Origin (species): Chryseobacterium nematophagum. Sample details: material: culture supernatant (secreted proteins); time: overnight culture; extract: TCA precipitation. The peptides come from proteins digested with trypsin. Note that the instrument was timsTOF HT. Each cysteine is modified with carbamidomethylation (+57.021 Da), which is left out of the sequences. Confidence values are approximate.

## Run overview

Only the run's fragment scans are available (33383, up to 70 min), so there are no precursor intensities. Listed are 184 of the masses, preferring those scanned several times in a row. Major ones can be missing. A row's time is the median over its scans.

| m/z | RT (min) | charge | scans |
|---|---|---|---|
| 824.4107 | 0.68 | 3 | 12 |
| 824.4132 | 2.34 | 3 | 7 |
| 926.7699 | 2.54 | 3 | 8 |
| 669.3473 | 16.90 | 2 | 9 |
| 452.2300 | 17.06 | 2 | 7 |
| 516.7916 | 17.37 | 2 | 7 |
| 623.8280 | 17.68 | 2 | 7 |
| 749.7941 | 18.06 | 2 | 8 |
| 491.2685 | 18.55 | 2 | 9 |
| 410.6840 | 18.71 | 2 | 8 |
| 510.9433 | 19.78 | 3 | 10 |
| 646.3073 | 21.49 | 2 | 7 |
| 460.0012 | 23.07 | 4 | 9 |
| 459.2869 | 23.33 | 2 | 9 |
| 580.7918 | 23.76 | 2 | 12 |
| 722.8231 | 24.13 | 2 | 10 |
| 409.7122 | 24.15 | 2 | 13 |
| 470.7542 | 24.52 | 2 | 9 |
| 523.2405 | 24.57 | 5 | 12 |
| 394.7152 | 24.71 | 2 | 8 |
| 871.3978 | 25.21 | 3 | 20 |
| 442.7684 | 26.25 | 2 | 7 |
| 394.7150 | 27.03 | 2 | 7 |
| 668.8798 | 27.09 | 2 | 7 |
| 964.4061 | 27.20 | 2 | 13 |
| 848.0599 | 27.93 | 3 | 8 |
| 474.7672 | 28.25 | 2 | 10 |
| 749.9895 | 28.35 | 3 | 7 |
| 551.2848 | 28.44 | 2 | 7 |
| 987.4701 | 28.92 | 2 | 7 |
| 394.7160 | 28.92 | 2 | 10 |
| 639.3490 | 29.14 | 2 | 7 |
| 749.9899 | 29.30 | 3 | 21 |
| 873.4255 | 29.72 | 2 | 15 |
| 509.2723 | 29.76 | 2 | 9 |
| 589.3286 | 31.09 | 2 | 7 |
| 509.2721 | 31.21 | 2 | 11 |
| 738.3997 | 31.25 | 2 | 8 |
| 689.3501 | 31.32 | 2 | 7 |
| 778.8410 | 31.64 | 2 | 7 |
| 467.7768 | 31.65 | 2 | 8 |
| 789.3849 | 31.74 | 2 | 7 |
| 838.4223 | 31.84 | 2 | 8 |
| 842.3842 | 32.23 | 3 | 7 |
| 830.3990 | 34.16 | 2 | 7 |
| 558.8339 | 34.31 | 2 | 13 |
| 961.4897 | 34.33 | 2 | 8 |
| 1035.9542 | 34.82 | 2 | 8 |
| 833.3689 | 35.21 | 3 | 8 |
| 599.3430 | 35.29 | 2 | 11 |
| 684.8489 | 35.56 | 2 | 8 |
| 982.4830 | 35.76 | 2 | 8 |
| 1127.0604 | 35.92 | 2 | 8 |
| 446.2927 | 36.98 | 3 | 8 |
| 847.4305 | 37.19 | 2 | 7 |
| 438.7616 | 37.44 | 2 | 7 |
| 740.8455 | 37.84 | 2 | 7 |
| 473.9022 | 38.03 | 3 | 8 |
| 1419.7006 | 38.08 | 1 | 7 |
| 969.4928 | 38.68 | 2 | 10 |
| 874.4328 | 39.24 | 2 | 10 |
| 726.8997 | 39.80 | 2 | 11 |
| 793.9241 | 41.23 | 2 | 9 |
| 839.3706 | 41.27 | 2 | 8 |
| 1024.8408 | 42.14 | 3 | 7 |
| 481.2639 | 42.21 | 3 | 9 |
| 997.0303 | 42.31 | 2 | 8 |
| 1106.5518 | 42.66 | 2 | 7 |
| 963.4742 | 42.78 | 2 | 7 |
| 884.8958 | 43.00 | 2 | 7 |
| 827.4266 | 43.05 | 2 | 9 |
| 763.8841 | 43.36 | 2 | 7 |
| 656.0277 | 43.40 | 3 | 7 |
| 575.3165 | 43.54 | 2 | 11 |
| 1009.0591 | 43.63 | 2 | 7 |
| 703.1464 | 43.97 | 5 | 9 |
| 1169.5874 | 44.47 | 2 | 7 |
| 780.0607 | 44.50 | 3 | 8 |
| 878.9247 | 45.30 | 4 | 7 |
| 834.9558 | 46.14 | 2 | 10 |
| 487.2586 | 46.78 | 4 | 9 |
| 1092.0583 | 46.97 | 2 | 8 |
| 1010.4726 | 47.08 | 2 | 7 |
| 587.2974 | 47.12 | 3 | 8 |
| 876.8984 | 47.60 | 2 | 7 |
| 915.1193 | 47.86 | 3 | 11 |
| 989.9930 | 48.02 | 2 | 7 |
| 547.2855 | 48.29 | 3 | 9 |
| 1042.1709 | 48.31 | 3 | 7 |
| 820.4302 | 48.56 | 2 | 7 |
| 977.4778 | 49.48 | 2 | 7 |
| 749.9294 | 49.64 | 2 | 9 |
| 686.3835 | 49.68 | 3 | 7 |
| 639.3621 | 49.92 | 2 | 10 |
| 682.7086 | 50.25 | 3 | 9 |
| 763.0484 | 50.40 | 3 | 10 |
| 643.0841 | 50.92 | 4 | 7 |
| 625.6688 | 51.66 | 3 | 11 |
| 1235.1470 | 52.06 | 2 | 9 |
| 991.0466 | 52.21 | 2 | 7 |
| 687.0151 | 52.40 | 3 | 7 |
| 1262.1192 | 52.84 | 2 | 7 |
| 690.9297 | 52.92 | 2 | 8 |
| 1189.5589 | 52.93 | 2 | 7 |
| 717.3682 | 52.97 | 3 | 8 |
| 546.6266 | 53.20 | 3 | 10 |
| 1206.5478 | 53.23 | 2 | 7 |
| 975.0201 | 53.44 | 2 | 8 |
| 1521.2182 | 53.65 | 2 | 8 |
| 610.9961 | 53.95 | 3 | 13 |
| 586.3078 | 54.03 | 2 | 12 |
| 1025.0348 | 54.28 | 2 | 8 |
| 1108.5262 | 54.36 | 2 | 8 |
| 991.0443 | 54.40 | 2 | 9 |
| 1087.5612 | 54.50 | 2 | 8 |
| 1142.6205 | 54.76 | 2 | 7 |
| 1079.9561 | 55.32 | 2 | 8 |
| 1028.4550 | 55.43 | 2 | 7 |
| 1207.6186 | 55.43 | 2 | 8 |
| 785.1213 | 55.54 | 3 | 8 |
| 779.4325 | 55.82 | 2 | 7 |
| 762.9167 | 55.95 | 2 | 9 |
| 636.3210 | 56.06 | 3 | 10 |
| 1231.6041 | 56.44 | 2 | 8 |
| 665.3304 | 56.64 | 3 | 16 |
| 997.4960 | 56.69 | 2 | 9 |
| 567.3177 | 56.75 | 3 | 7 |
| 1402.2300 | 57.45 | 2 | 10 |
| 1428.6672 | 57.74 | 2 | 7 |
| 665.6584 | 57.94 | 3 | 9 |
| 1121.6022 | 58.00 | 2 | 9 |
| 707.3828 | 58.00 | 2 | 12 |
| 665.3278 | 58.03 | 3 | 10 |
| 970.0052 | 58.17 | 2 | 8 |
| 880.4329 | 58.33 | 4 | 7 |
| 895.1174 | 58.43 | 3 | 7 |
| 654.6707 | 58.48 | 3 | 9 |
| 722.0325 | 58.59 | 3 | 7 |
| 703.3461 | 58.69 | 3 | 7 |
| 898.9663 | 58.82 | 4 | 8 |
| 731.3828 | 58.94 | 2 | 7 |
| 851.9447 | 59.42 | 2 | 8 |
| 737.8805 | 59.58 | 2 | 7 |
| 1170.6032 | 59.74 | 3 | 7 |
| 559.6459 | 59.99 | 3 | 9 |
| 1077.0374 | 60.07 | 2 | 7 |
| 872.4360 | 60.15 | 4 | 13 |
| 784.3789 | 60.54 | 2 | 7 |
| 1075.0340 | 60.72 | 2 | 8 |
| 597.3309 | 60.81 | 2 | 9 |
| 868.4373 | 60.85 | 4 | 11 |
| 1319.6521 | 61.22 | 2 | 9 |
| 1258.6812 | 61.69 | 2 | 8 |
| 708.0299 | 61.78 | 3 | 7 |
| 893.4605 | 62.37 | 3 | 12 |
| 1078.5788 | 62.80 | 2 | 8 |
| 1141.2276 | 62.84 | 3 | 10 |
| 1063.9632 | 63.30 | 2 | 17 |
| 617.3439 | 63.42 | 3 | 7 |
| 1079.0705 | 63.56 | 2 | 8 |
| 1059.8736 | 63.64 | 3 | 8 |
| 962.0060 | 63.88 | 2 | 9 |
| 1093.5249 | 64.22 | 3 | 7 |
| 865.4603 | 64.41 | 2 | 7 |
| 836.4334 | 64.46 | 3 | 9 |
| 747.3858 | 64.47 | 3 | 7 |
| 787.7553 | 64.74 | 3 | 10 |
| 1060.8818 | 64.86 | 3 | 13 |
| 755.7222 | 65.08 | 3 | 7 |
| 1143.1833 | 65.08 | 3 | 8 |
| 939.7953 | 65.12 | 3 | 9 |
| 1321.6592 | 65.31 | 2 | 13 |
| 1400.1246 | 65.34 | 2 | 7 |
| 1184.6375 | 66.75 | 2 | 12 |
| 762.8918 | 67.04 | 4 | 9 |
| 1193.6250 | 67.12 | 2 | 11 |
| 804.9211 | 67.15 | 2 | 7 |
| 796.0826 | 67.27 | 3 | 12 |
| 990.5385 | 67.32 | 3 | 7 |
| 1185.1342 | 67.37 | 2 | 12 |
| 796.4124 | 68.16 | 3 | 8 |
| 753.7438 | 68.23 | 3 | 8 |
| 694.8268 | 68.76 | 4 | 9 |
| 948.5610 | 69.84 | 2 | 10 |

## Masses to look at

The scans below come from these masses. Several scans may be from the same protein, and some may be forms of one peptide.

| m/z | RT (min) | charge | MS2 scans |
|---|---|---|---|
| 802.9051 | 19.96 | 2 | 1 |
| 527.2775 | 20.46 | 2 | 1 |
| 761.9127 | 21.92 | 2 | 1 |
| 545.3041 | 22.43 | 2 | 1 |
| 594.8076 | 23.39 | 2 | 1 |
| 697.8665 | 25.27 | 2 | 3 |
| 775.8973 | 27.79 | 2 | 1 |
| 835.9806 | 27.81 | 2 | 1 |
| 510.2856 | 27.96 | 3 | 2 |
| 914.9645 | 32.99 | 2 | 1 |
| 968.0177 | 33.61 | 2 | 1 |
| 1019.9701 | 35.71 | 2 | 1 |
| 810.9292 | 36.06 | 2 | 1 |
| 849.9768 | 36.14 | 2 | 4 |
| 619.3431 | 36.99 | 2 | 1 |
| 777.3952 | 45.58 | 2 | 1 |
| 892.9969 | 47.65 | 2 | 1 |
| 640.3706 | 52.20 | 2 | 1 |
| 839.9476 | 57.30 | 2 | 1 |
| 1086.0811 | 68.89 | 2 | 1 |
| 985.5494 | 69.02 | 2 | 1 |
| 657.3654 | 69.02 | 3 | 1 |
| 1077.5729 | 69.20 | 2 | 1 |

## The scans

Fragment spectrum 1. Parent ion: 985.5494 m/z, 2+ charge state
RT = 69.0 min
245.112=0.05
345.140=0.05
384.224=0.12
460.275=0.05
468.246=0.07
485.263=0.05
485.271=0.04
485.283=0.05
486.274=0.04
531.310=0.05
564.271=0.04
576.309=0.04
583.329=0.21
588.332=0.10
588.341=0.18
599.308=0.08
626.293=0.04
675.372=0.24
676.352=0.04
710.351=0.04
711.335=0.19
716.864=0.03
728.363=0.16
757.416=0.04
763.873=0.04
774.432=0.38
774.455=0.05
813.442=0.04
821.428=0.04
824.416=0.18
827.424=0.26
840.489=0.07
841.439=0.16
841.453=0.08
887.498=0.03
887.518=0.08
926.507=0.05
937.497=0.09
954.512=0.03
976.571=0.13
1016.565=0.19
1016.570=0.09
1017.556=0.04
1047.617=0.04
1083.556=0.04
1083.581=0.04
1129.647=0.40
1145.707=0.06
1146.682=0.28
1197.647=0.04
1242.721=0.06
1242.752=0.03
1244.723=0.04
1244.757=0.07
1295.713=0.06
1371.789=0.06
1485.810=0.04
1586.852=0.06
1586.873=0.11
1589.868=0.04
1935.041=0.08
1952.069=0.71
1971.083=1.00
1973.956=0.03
Top hit: QAAITNEILEIVSGAEALK - 99%
Labelled peaks:
460.28 → y4
531.31 → y5
588.33 → y6
675.37 → y7
774.43 → y8
887.52 → y9
1016.57 → y10
1129.65 → y11
1242.72 → y12
1371.79 → y13
1485.81 → y14
1586.87 → y15
384.22 → b4
485.27 → b5
599.31 → b6
728.36 → b7
841.44 → b8
954.51 → b9
1083.56 → b10
1295.71 → b12
757.42 → y8-17
468.25 → b5-17
710.35 → b7-18
711.34 → b7-17
824.42 → b8-17
937.50 → b9-17
813.44 → a8
345.14 → int(TNE)
485.26 → int(EILE)

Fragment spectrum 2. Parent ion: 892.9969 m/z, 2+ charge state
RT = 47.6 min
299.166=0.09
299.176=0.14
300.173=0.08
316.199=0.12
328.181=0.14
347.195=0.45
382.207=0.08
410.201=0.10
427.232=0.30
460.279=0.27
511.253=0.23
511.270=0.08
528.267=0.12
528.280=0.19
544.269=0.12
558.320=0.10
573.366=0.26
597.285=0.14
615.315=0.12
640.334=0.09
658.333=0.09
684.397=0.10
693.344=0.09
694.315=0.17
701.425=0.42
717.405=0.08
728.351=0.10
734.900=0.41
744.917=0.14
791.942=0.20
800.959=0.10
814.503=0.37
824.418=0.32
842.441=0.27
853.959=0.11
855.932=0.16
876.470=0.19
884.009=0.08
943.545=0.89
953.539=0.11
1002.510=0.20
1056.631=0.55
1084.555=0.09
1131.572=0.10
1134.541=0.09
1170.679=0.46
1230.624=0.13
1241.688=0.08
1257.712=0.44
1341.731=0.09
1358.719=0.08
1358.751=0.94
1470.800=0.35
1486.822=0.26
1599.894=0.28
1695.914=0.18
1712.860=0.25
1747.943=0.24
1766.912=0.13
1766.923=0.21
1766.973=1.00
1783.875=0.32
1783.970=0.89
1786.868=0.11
Top hit: ANLQTSNIELQLLEAK - 99%
Labelled peaks:
347.20 → y3
460.28 → y4
573.37 → y5
701.43 → y6
814.50 → y7
943.55 → y8
1056.63 → y9
1170.68 → y10
1257.71 → y11
1358.75 → y12
1486.82 → y13
1599.89 → y14
299.18 → b3
427.23 → b4
528.28 → b5
615.32 → b6
842.44 → b8
1084.56 → b10
684.40 → y6-17
1341.73 → y12-17
734.90 → y13-18^2
791.94 → y14-17^2
1695.91 → y15-18
410.20 → b4-17
511.25 → b5-17
824.42 → b8-18

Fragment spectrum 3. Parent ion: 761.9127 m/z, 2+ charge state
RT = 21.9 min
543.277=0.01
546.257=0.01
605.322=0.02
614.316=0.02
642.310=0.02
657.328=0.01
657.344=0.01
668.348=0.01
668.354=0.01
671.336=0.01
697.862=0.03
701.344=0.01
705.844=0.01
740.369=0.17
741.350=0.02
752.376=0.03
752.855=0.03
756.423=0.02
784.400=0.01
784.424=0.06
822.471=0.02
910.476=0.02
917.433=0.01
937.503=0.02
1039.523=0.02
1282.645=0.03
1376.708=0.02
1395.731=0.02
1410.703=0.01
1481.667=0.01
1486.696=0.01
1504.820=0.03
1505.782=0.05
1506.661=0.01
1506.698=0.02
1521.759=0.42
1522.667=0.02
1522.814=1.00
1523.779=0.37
Top hit: KTENIDKVYGVEK - 90%
Labelled peaks:
822.47 → y7
937.50 → y8
697.86 → y12^2
701.34 → b6
1376.71 → b12
1522.81 → precursor

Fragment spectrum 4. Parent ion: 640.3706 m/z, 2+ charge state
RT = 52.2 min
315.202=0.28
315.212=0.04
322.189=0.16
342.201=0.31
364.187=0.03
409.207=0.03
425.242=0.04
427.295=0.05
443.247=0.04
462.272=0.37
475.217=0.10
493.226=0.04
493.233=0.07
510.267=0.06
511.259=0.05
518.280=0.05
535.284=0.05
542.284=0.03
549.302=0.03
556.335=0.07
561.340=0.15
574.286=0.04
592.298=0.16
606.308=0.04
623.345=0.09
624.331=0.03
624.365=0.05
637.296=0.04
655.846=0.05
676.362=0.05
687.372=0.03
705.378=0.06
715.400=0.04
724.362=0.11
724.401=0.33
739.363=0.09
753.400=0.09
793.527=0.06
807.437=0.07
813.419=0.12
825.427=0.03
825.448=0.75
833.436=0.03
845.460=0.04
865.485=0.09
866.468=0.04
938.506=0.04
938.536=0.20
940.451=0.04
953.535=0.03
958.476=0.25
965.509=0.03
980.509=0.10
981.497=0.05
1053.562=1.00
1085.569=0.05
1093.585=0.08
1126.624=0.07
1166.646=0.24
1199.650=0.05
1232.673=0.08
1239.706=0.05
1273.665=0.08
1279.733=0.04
Top hit: ILDITYVFPAK - 99%
Labelled peaks:
315.20 → y3
462.27 → y4
561.34 → y5
724.40 → y6
825.45 → y7
938.54 → y8
1053.56 → y9
1166.65 → y10
342.20 → b3
556.34 → b5
807.44 → y7-18
518.28 → y9-18^2
1279.73 → precursor
364.19 → int(TYV)
443.25 → int(LDIT)
493.23 → int(DITY)
511.26 → int(TYVF)

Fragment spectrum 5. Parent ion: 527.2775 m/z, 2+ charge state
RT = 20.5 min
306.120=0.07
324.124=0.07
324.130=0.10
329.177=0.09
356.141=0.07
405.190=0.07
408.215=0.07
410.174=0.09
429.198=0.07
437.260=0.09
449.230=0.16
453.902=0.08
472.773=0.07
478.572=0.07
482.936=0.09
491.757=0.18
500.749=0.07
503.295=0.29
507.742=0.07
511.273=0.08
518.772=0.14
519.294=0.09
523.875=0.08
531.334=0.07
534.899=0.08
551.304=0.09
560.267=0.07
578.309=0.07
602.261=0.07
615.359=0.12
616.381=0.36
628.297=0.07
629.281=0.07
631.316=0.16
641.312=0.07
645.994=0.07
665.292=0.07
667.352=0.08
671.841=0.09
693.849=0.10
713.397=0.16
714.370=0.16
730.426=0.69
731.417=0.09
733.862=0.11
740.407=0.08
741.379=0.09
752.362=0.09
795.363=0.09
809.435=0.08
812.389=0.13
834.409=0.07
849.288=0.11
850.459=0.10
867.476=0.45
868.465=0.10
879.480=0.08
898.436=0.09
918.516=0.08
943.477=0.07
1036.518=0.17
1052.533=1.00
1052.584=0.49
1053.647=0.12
Top hit: ADHNLTLNR - 99%
Labelled peaks:
503.30 → y4
616.38 → y5
730.43 → y6
867.48 → y7
491.76 → y8^2
324.13 → b3
713.40 → y6-17
850.46 → y7-17
306.12 → b3-18
518.77 → precursor-17^2

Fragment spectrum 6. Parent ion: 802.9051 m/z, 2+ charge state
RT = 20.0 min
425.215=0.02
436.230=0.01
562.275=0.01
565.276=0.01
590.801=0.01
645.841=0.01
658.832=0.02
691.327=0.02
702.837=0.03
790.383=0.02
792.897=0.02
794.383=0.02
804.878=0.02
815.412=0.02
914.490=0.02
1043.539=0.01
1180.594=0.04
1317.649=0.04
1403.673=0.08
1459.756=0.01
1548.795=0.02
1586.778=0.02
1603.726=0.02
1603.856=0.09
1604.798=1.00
Top hit: TVSHHEVIHEFNR - 99%
Labelled peaks:
436.23 → y3
565.28 → y4
815.41 → y6
914.49 → y7
1043.54 → y8
1180.59 → y9
590.80 → y9^2
1317.65 → y10
702.84 → y11^2
425.22 → b4
562.28 → b5
691.33 → b6
790.38 → b7
658.83 → b11^2
794.38 → precursor-17^2
1604.80 → precursor

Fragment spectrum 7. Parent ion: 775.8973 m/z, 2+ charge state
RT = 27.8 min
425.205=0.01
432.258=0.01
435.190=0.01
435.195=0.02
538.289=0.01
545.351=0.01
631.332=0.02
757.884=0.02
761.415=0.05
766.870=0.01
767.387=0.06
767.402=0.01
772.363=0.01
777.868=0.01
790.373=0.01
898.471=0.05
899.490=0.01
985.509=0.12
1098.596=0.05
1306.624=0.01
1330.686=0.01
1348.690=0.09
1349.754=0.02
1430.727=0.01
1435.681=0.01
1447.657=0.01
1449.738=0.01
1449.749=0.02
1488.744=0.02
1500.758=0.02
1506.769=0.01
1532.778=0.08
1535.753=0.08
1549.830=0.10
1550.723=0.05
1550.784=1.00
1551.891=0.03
Top hit: TTSYISHSEIISGR - 99%
Labelled peaks:
432.26 → y4
761.42 → y7
898.47 → y8
985.51 → y9
1098.60 → y10
631.33 → y11^2
1348.69 → y12
1449.74 → y13
790.37 → b7
1330.69 → y12-18
435.19 → b4-18
772.36 → b7-18
767.39 → precursor-17^2
1550.78 → precursor

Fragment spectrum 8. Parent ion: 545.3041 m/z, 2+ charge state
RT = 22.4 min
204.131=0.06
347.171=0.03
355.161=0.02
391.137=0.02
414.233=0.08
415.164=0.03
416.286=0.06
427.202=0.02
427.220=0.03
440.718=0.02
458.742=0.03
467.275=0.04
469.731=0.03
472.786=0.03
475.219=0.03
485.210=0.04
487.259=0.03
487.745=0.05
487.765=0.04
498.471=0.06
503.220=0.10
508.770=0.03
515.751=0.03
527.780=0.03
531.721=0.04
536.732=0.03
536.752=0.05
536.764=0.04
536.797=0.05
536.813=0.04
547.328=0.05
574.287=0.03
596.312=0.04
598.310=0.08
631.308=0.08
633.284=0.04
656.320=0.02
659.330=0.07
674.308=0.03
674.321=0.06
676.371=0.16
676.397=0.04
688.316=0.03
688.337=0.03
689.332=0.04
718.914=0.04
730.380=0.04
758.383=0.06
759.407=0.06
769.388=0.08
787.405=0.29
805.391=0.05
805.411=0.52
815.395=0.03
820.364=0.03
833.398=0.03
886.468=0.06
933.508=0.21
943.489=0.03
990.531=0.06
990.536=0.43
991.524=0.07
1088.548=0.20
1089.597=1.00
Top hit: VGKEEMLVGK - 99%
Labelled peaks:
204.13 → y2
416.29 → y4
547.33 → y5
676.37 → y6
805.41 → y7
933.51 → y8
990.53 → y9
414.23 → b4
674.32 → b6
787.41 → b7
886.47 → b8
943.49 → b9
458.74 → y8-17^2
487.26 → y9-17^2
769.39 → b7-18
759.41 → a7
536.80 → precursor-17^2
1089.60 → precursor
503.22 → int(EEML)

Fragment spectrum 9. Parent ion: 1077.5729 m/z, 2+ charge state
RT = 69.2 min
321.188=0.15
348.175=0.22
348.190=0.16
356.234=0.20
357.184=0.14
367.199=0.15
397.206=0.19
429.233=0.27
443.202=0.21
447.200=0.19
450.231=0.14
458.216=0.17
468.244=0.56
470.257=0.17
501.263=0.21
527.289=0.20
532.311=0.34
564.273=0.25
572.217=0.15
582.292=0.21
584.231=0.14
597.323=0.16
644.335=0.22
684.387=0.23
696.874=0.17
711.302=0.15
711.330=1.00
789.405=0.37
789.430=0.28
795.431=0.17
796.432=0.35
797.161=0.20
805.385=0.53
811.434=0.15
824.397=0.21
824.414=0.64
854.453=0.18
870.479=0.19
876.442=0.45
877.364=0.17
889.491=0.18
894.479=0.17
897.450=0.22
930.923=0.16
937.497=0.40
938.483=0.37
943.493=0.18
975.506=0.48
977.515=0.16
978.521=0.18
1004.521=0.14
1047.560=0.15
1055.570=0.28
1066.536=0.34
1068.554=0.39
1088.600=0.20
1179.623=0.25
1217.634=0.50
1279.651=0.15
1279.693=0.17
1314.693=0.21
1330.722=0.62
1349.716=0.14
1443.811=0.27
Top hit: [-17.0265]-QAAITNEILEIVSGAEALKNS - 99%
Labelled peaks:
348.19 → y3
532.31 → y5
789.41 → y8
876.44 → y9
975.51 → y10
1088.60 → y11
1217.63 → y12
1330.72 → y13
1443.81 → y14
894.48 → y17^2
367.20 → b4
468.24 → b5
582.29 → b6
711.33 → b7
824.41 → b8
937.50 → b9
1066.54 → b10
1179.62 → b11
644.34 → y6-17
977.52 → y19-18^2
450.23 → b5-18
564.27 → b6-18
1068.55 → precursor-18^2
429.23 → int(EIVS)
470.26 → int(NEIL)

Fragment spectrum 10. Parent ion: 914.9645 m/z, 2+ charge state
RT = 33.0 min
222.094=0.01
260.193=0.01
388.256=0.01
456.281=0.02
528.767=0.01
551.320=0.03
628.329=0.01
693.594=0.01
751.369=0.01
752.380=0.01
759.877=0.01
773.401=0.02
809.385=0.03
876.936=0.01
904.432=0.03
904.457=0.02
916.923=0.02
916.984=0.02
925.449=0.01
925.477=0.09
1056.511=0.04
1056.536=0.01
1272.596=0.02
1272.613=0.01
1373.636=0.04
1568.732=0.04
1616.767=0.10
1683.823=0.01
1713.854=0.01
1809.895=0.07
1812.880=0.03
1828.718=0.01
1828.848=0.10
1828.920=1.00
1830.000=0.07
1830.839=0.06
Top hit: LVDKTSEMPNYYQLK - 99%
Labelled peaks:
260.19 → y2
388.26 → y3
551.32 → y4
925.48 → y7
1056.51 → y8
528.77 → y8^2
1272.60 → y10
1373.64 → y11
751.37 → y12^2
1616.77 → y13
456.28 → b4
773.40 → b7
904.43 → b8
1828.92 → precursor

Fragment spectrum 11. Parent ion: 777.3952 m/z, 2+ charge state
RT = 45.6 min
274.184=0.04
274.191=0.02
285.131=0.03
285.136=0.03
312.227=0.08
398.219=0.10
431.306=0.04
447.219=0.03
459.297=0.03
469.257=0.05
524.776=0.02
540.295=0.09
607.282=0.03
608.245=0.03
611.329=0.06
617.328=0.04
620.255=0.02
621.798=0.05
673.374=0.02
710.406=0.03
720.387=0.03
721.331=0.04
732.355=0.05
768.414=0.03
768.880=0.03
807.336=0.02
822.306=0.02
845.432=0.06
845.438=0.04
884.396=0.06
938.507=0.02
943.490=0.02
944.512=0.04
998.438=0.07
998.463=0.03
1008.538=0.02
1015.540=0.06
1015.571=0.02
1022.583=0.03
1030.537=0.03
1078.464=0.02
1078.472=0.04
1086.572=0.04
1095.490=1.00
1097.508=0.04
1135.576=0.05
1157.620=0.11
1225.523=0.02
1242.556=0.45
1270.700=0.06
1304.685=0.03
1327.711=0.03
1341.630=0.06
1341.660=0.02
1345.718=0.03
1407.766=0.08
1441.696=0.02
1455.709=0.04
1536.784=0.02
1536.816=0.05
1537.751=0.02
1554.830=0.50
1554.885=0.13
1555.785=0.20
Top hit: VIVFPNYNMSDVR - 99%
Labelled peaks:
274.18 → y2
607.28 → y5
721.33 → y6
884.40 → y7
998.44 → y8
1095.49 → y9
1242.56 → y10
1341.63 → y11
312.23 → b3
459.30 → b4
1078.46 → y9-17
1225.52 → y10-17
768.88 → precursor-17^2
620.26 → int(PNYNM)
Looks chimeric with: FHIAAAVLDAVDQGK [z=2] - b2 285.14, b3 398.22, y4 447.22, b4 469.26, b5 540.30, b6 611.33, y6 617.33, y7 732.36, y8 845.44, b9 938.51, y9 944.51, y10 1015.54, y12 1157.62, y13 1270.70, y14 1407.77

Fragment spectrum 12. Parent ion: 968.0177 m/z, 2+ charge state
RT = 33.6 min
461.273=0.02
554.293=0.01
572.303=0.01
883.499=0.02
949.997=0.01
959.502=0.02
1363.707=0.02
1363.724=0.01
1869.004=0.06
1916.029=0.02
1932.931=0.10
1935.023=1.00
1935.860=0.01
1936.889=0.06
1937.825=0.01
Top hit: LKDNTPTLSTQQFSINK - 60%
Labelled peaks:
461.27 → y4
1363.72 → y12
572.30 → b5
883.50 → b8
554.29 → b5-18
959.50 → precursor-17^2
1935.02 → precursor

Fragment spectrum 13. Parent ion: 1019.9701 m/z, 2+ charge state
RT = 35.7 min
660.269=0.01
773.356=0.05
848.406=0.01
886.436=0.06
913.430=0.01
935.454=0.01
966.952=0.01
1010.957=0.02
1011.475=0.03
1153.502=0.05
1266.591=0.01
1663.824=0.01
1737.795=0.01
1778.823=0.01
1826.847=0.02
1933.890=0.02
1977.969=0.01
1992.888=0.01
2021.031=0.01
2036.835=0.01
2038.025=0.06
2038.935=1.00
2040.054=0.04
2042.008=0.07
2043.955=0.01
Top hit: MEDLKDDSGISPEEFAQK - 60%
Labelled peaks:
848.41 → y7
935.45 → y8
1663.82 → y15
1778.82 → y16
1010.96 → precursor-18^2
2038.94 → precursor

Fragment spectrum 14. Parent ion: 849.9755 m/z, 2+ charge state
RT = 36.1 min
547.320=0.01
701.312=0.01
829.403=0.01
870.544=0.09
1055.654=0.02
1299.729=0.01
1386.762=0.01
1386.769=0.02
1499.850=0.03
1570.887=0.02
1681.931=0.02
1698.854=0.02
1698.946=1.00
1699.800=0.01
Top hit: GAALSEDGKPIIAITSR - 99%
Labelled peaks:
547.32 → y5
870.54 → y8
1055.65 → y10
1299.73 → y12
1386.76 → y13
1499.85 → y14
1570.89 → y15
701.31 → b8
829.40 → b9
1698.95 → precursor

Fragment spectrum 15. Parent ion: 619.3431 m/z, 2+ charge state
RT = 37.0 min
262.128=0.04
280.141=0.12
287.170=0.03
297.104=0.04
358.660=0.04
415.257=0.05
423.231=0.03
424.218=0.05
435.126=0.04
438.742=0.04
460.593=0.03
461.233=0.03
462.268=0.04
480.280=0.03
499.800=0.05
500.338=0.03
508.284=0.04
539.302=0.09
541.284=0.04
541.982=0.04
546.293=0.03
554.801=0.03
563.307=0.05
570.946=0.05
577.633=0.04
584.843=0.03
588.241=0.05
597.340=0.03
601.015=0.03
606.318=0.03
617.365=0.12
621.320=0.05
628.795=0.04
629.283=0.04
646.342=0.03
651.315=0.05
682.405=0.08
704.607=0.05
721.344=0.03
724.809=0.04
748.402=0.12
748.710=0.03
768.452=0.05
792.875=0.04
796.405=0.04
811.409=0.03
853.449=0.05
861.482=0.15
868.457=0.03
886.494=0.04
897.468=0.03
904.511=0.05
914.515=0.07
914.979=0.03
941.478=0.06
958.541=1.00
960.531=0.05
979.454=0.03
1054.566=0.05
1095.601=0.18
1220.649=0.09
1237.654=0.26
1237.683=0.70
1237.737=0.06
Top hit: AAHPLMTLIDR - 99%
Labelled peaks:
617.37 → y5
748.40 → y6
861.48 → y7
958.54 → y8
1095.60 → y9
280.14 → b3
621.32 → b6
539.30 → y9-18^2
262.13 → b3-18
1237.68 → precursor

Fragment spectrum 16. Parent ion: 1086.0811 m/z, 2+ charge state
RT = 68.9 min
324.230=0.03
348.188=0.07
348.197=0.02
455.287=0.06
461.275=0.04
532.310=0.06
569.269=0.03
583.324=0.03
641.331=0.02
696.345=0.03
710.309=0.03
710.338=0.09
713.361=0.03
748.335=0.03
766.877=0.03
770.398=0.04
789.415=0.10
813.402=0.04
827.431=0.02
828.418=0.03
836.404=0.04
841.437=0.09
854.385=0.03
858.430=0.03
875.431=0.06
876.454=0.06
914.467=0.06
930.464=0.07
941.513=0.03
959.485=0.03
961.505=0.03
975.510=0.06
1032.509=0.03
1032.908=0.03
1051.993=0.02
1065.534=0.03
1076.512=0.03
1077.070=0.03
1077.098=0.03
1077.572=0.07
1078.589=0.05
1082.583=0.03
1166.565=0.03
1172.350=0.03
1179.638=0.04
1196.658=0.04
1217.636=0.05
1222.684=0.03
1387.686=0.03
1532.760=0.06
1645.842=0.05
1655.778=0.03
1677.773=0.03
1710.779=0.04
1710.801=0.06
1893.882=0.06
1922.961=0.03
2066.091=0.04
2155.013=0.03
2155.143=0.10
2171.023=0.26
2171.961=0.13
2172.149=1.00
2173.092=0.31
Against scan 9, the neutral mass is about 17.02 Da heavier. Recurring here: that scan's y3, y5, y8, y9, y10 and y12. Shifted by that mass: that scan's b8 to 841.44, b11 to 1196.66.
Top hit: QAAITNEILEIVSGAEALKNS - 90%
Labelled peaks:
348.19 → y3
461.28 → y4
532.31 → y5
789.42 → y8
876.45 → y9
975.51 → y10
1217.64 → y12
841.44 → b8
1196.66 → b11
2066.09 → b20
858.43 → y9-18
710.34 → b7-18
1179.64 → b11-17
1077.07 → precursor-18^2
1077.57 → precursor-17^2
455.29 → int(LEIV)

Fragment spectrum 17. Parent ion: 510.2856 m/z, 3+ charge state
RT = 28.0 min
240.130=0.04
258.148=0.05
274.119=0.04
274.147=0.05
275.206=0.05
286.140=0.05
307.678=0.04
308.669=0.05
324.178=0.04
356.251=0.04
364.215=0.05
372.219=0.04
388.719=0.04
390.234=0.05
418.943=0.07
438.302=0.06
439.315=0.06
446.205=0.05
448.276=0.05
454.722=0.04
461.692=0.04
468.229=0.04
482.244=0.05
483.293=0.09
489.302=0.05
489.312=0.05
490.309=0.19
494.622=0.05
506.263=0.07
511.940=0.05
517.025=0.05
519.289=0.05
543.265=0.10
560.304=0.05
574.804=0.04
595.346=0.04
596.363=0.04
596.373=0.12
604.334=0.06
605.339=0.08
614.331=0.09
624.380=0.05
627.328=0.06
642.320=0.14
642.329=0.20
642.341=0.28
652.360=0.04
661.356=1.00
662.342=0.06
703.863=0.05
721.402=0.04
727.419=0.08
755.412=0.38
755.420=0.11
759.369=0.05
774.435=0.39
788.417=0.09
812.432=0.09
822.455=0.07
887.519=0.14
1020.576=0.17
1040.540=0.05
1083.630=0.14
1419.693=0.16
Top hit: MGEKPVLLGDVDKK - 99%
Labelled peaks:
275.21 → y2
390.23 → y3
489.30 → y4
604.33 → y5
661.36 → y6
774.44 → y7
887.52 → y8
1083.63 → y10
446.21 → b4
543.27 → b5
642.33 → b6
755.41 → b7
1040.54 → b10
372.22 → y3-18
614.33 → a6
727.42 → a7
286.14 → int(LGD)
595.35 → int(PVLLGD)

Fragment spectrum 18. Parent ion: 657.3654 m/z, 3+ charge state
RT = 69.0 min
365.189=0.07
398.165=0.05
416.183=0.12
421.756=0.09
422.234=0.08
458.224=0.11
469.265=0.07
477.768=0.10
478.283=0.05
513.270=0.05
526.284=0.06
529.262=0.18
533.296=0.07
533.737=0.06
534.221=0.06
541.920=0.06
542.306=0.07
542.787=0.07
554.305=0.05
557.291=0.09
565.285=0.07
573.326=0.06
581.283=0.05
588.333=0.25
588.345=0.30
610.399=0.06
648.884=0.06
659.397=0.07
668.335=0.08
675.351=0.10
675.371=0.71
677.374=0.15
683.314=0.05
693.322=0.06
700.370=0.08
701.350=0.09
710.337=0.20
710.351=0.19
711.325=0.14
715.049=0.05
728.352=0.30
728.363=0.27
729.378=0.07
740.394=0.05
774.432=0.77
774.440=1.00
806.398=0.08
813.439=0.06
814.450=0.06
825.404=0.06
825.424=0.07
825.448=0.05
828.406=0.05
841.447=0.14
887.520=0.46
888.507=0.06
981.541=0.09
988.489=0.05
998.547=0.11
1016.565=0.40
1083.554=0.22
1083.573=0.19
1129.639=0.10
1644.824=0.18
Same neutral mass as scan 1, in a different charge state and at about the same time. The peaks in common include that scan's b8, b10, y6, y7, y8, y9, y10 and y11.
Top hit: QAAITNEILEIVSGAEALK - 90%
Labelled peaks:
588.33 → y6
675.37 → y7
774.43 → y8
887.52 → y9
1016.57 → y10
1129.64 → y11
728.35 → b7
841.45 → b8
1083.57 → b10
998.55 → y10-18
677.37 → y13-18^2
710.35 → b7-18
711.33 → b7-17
458.22 → int(ITNE)

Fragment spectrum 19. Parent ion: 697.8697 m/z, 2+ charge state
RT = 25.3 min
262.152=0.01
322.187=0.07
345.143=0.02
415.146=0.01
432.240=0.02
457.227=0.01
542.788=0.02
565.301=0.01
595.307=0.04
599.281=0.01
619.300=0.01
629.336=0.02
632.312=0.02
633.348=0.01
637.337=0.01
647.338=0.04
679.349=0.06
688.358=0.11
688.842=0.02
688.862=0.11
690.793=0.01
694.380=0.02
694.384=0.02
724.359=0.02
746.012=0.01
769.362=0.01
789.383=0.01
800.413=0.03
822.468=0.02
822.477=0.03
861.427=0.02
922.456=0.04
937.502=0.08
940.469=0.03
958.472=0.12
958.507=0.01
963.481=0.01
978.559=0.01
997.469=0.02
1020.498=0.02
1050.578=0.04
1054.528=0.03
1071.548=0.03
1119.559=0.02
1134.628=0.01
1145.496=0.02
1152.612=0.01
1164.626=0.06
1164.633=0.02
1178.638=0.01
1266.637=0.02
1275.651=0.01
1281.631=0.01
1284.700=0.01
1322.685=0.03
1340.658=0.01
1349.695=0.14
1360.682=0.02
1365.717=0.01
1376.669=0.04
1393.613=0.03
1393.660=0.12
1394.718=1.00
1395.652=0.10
Top hit: TENIDKVYGVEK - 99%
Labelled peaks:
432.24 → y4
595.31 → y5
694.38 → y6
822.47 → y7
937.50 → y8
1050.58 → y9
1164.63 → y10
647.34 → y11^2
345.14 → b3
800.41 → b7
963.48 → b8
1020.50 → b9
1119.56 → b10
1275.65 → y11-18
688.86 → precursor-18^2
1394.72 → precursor

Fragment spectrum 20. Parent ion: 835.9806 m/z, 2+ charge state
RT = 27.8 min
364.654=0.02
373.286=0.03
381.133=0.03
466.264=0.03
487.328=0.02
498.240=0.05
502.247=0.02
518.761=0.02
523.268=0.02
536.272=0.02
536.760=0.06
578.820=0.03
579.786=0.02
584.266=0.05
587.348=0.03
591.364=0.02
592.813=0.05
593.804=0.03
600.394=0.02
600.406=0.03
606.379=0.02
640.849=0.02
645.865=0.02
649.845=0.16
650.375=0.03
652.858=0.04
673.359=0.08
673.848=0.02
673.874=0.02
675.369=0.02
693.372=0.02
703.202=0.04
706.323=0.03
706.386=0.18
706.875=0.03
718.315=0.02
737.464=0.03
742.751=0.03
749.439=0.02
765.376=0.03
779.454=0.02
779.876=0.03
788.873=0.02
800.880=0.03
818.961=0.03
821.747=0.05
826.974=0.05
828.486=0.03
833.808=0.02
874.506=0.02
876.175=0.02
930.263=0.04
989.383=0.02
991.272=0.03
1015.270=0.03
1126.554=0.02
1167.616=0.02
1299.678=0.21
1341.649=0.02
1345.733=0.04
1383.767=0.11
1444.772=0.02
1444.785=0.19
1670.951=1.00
Top hit: LIVGHNYHHLNIIK - 99%
Labelled peaks:
373.29 → y3
487.33 → y4
600.41 → y5
737.46 → y6
1345.73 → y11
673.36 → y11^2
1444.79 → y12
536.27 → b9^2
592.81 → b10^2
649.85 → b11^2
706.39 → b12^2
1167.62 → b10-17
826.97 → precursor-18^2
1670.95 → precursor

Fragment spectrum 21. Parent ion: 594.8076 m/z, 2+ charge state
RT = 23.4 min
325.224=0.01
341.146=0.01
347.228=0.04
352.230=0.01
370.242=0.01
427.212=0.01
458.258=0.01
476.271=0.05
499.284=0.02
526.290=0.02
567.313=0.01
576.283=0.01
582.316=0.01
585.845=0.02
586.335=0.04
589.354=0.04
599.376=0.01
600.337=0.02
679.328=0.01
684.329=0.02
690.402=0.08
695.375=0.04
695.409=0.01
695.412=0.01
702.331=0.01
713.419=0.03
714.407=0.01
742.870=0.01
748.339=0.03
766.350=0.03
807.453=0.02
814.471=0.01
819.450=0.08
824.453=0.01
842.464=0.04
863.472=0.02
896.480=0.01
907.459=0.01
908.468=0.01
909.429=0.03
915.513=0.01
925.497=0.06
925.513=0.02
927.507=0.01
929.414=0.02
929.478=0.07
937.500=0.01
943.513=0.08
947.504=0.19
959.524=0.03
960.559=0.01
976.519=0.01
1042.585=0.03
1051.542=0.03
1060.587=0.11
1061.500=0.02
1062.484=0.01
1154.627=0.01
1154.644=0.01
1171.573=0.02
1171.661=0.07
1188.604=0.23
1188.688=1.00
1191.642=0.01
Top hit: HNEIGQSYLK - 90%
Labelled peaks:
695.38 → y6
937.50 → y8
1051.54 → y9
766.35 → b7
929.41 → b8
748.34 → b7-18
1188.60 → precursor
Looks chimeric with: KLQETIETVK [z=2] - y3 347.23, y4 476.27, y5 589.35, b5 600.34, y6 690.40, b6 713.42, y7 819.45, b7 842.46, b8 943.51, y8 947.50, b9 1042.59, y9 1060.59

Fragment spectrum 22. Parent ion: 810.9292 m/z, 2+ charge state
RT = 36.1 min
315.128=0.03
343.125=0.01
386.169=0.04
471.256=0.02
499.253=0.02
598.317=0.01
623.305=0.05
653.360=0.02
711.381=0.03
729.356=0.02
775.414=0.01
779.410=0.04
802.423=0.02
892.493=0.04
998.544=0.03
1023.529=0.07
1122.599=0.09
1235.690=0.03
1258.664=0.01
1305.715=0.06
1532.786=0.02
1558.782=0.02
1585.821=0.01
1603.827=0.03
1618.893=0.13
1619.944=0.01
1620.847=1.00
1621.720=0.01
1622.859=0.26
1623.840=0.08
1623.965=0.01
Top hit: AQDAIVMLRPYSEK - 99%
Labelled peaks:
623.31 → y5
779.41 → y6
892.49 → y7
1023.53 → y8
1122.60 → y9
1235.69 → y10
711.38 → y12^2
775.41 → y13^2
315.13 → b3
386.17 → b4
499.25 → b5
598.32 → b6
729.36 → b7
998.54 → b9
1258.66 → b11
1532.79 → y13-17
471.26 → a5
802.42 → precursor-17^2
1620.85 → precursor

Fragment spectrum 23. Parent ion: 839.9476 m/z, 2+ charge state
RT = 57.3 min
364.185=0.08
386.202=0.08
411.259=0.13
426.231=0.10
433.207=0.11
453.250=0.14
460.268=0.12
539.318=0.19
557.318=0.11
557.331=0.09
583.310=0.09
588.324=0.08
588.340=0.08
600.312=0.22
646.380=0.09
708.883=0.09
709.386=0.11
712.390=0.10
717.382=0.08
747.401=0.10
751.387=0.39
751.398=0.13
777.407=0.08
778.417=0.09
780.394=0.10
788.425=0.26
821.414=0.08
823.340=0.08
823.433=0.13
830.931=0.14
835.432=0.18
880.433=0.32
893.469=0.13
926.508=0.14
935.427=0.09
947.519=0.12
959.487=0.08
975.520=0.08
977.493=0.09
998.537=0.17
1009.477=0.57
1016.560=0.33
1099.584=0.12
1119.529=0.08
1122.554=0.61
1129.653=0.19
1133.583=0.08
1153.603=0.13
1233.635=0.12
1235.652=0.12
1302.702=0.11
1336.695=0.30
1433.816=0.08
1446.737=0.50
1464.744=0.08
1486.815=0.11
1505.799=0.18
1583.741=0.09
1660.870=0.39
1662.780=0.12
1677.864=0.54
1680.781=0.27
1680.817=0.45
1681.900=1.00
Top hit: TLQTLLEEYQWVR - 99%
Labelled peaks:
460.27 → y3
588.32 → y4
751.39 → y5
880.43 → y6
1009.48 → y7
1122.55 → y8
1235.65 → y9
1336.70 → y10
1464.74 → y11
557.33 → b5
1446.74 → y11-18
426.23 → b4-18
539.32 → b5-18
830.93 → precursor-18^2

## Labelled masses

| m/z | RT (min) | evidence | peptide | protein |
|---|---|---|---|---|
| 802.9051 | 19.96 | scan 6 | TVSHHEVIHEFNR | 3-hydroxy-3-methylglutaryl coenzyme A reductase (A0A3M7L5U3) |
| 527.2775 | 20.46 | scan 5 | ADHNLTLNR | Bacterial surface antigen (D15) domain-containing protein (A0A3M7L708) |
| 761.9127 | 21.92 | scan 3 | KTENIDKVYGVEK | Polyprenyl synthetase family protein (A0A3M7LCG0) |
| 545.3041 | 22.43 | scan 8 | VGKEEMLVGK | Acetyl-CoA hydrolase/transferase family protein (A0A3M7THZ5) |
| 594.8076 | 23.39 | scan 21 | HNEIGQSYLK | Polyprenyl synthetase family protein (A0A3M7LCG0) |
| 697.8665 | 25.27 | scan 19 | TENIDKVYGVEK | Polyprenyl synthetase family protein (A0A3M7LCG0) |
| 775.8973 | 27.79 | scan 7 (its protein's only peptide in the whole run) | TTSYISHSEIISGR | GNAT family N-acetyltransferase (A0A3M7L9V8) (rests on one peptide) |
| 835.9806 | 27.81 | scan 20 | LIVGHNYHHLNIIK | DinB family protein (A0A3M7L9K0) |
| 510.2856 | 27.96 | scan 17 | MGEKPVLLGDVDKK | Bacterial surface antigen (D15) domain-containing protein (A0A3M7L708) |
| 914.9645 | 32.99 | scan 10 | LVDKTSEMPNYYQLK | 3-hydroxy-3-methylglutaryl coenzyme A reductase (A0A3M7L5U3) |
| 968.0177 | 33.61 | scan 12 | LKDNTPTLSTQQFSINK (uncertain) | Bacterial surface antigen (D15) domain-containing protein (A0A3M7L708), if the peptide is right |
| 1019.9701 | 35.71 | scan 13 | MEDLKDDSGISPEEFAQK (uncertain) | 3-hydroxy-3-methylglutaryl coenzyme A reductase (A0A3M7L5U3), if the peptide is right |
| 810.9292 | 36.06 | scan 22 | AQDAIVMLRPYSEK | atpG |
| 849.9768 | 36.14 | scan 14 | GAALSEDGKPIIAITSR | Acetyl-CoA hydrolase/transferase family protein (A0A3M7THZ5) |
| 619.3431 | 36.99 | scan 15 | AAHPLMTLIDR | Alpha-mannosidase (A0A3M7LCE4) |
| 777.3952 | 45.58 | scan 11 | VIVFPNYNMSDVR | Bacterial surface antigen (D15) domain-containing protein (A0A3M7L708) |
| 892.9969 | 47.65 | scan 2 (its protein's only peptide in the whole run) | ANLQTSNIELQLLEAK | TolC family protein (A0A3M7LBX1) (rests on one peptide) |
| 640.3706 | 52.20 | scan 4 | ILDITYVFPAK | Bacterial surface antigen (D15) domain-containing protein (A0A3M7L708) |
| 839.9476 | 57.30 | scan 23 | TLQTLLEEYQWVR | DinB family protein (A0A3M7L9K0) |
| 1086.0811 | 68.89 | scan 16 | QAAITNEILEIVSGAEALKNS | atpG |
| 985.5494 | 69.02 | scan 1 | QAAITNEILEIVSGAEALK | atpG |
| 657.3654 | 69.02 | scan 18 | QAAITNEILEIVSGAEALK | atpG |
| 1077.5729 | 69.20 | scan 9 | [-17.0265]-QAAITNEILEIVSGAEALKNS | atpG |

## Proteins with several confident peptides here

- Scans 1, 9, 16, 18 and 22: 3 peptides of ATP synthase gamma chain (atpG, A0A3M7LA47). These scans cover residues 35-48 and 267-287 of its 287 residues.
- Scans 3, 19 and 21: 3 peptides of Polyprenyl synthetase family protein (D1631_14750, A0A3M7LCG0). These scans cover residues 260-272 and 290-299 of its 323 residues.
- Scans 4, 5, 11 and 17: 4 peptides of Bacterial surface antigen (D15) domain-containing protein (D1632_16890, A0A3M7L708). These scans cover residues 103-116, 258-270, 320-328 and 491-501 of its 775 residues. Scan 12 may belong here too.
- Scans 6 and 10: 2 peptides of 3-hydroxy-3-methylglutaryl coenzyme A reductase (D1632_16765, A0A3M7L5U3). These scans cover residues 165-179 and 426-438 of its 443 residues. Scan 13 may belong here too.
- Scans 8 and 14: 2 peptides of Acetyl-CoA hydrolase/transferase family protein (D1631_15120, A0A3M7THZ5). These scans cover residues 185-194 and 337-353 of its 425 residues.
- Scans 20 and 23: 2 peptides of DinB family protein (D1632_07215, A0A3M7L9K0). These scans cover residues 101-113 and 147-160 of its 168 residues.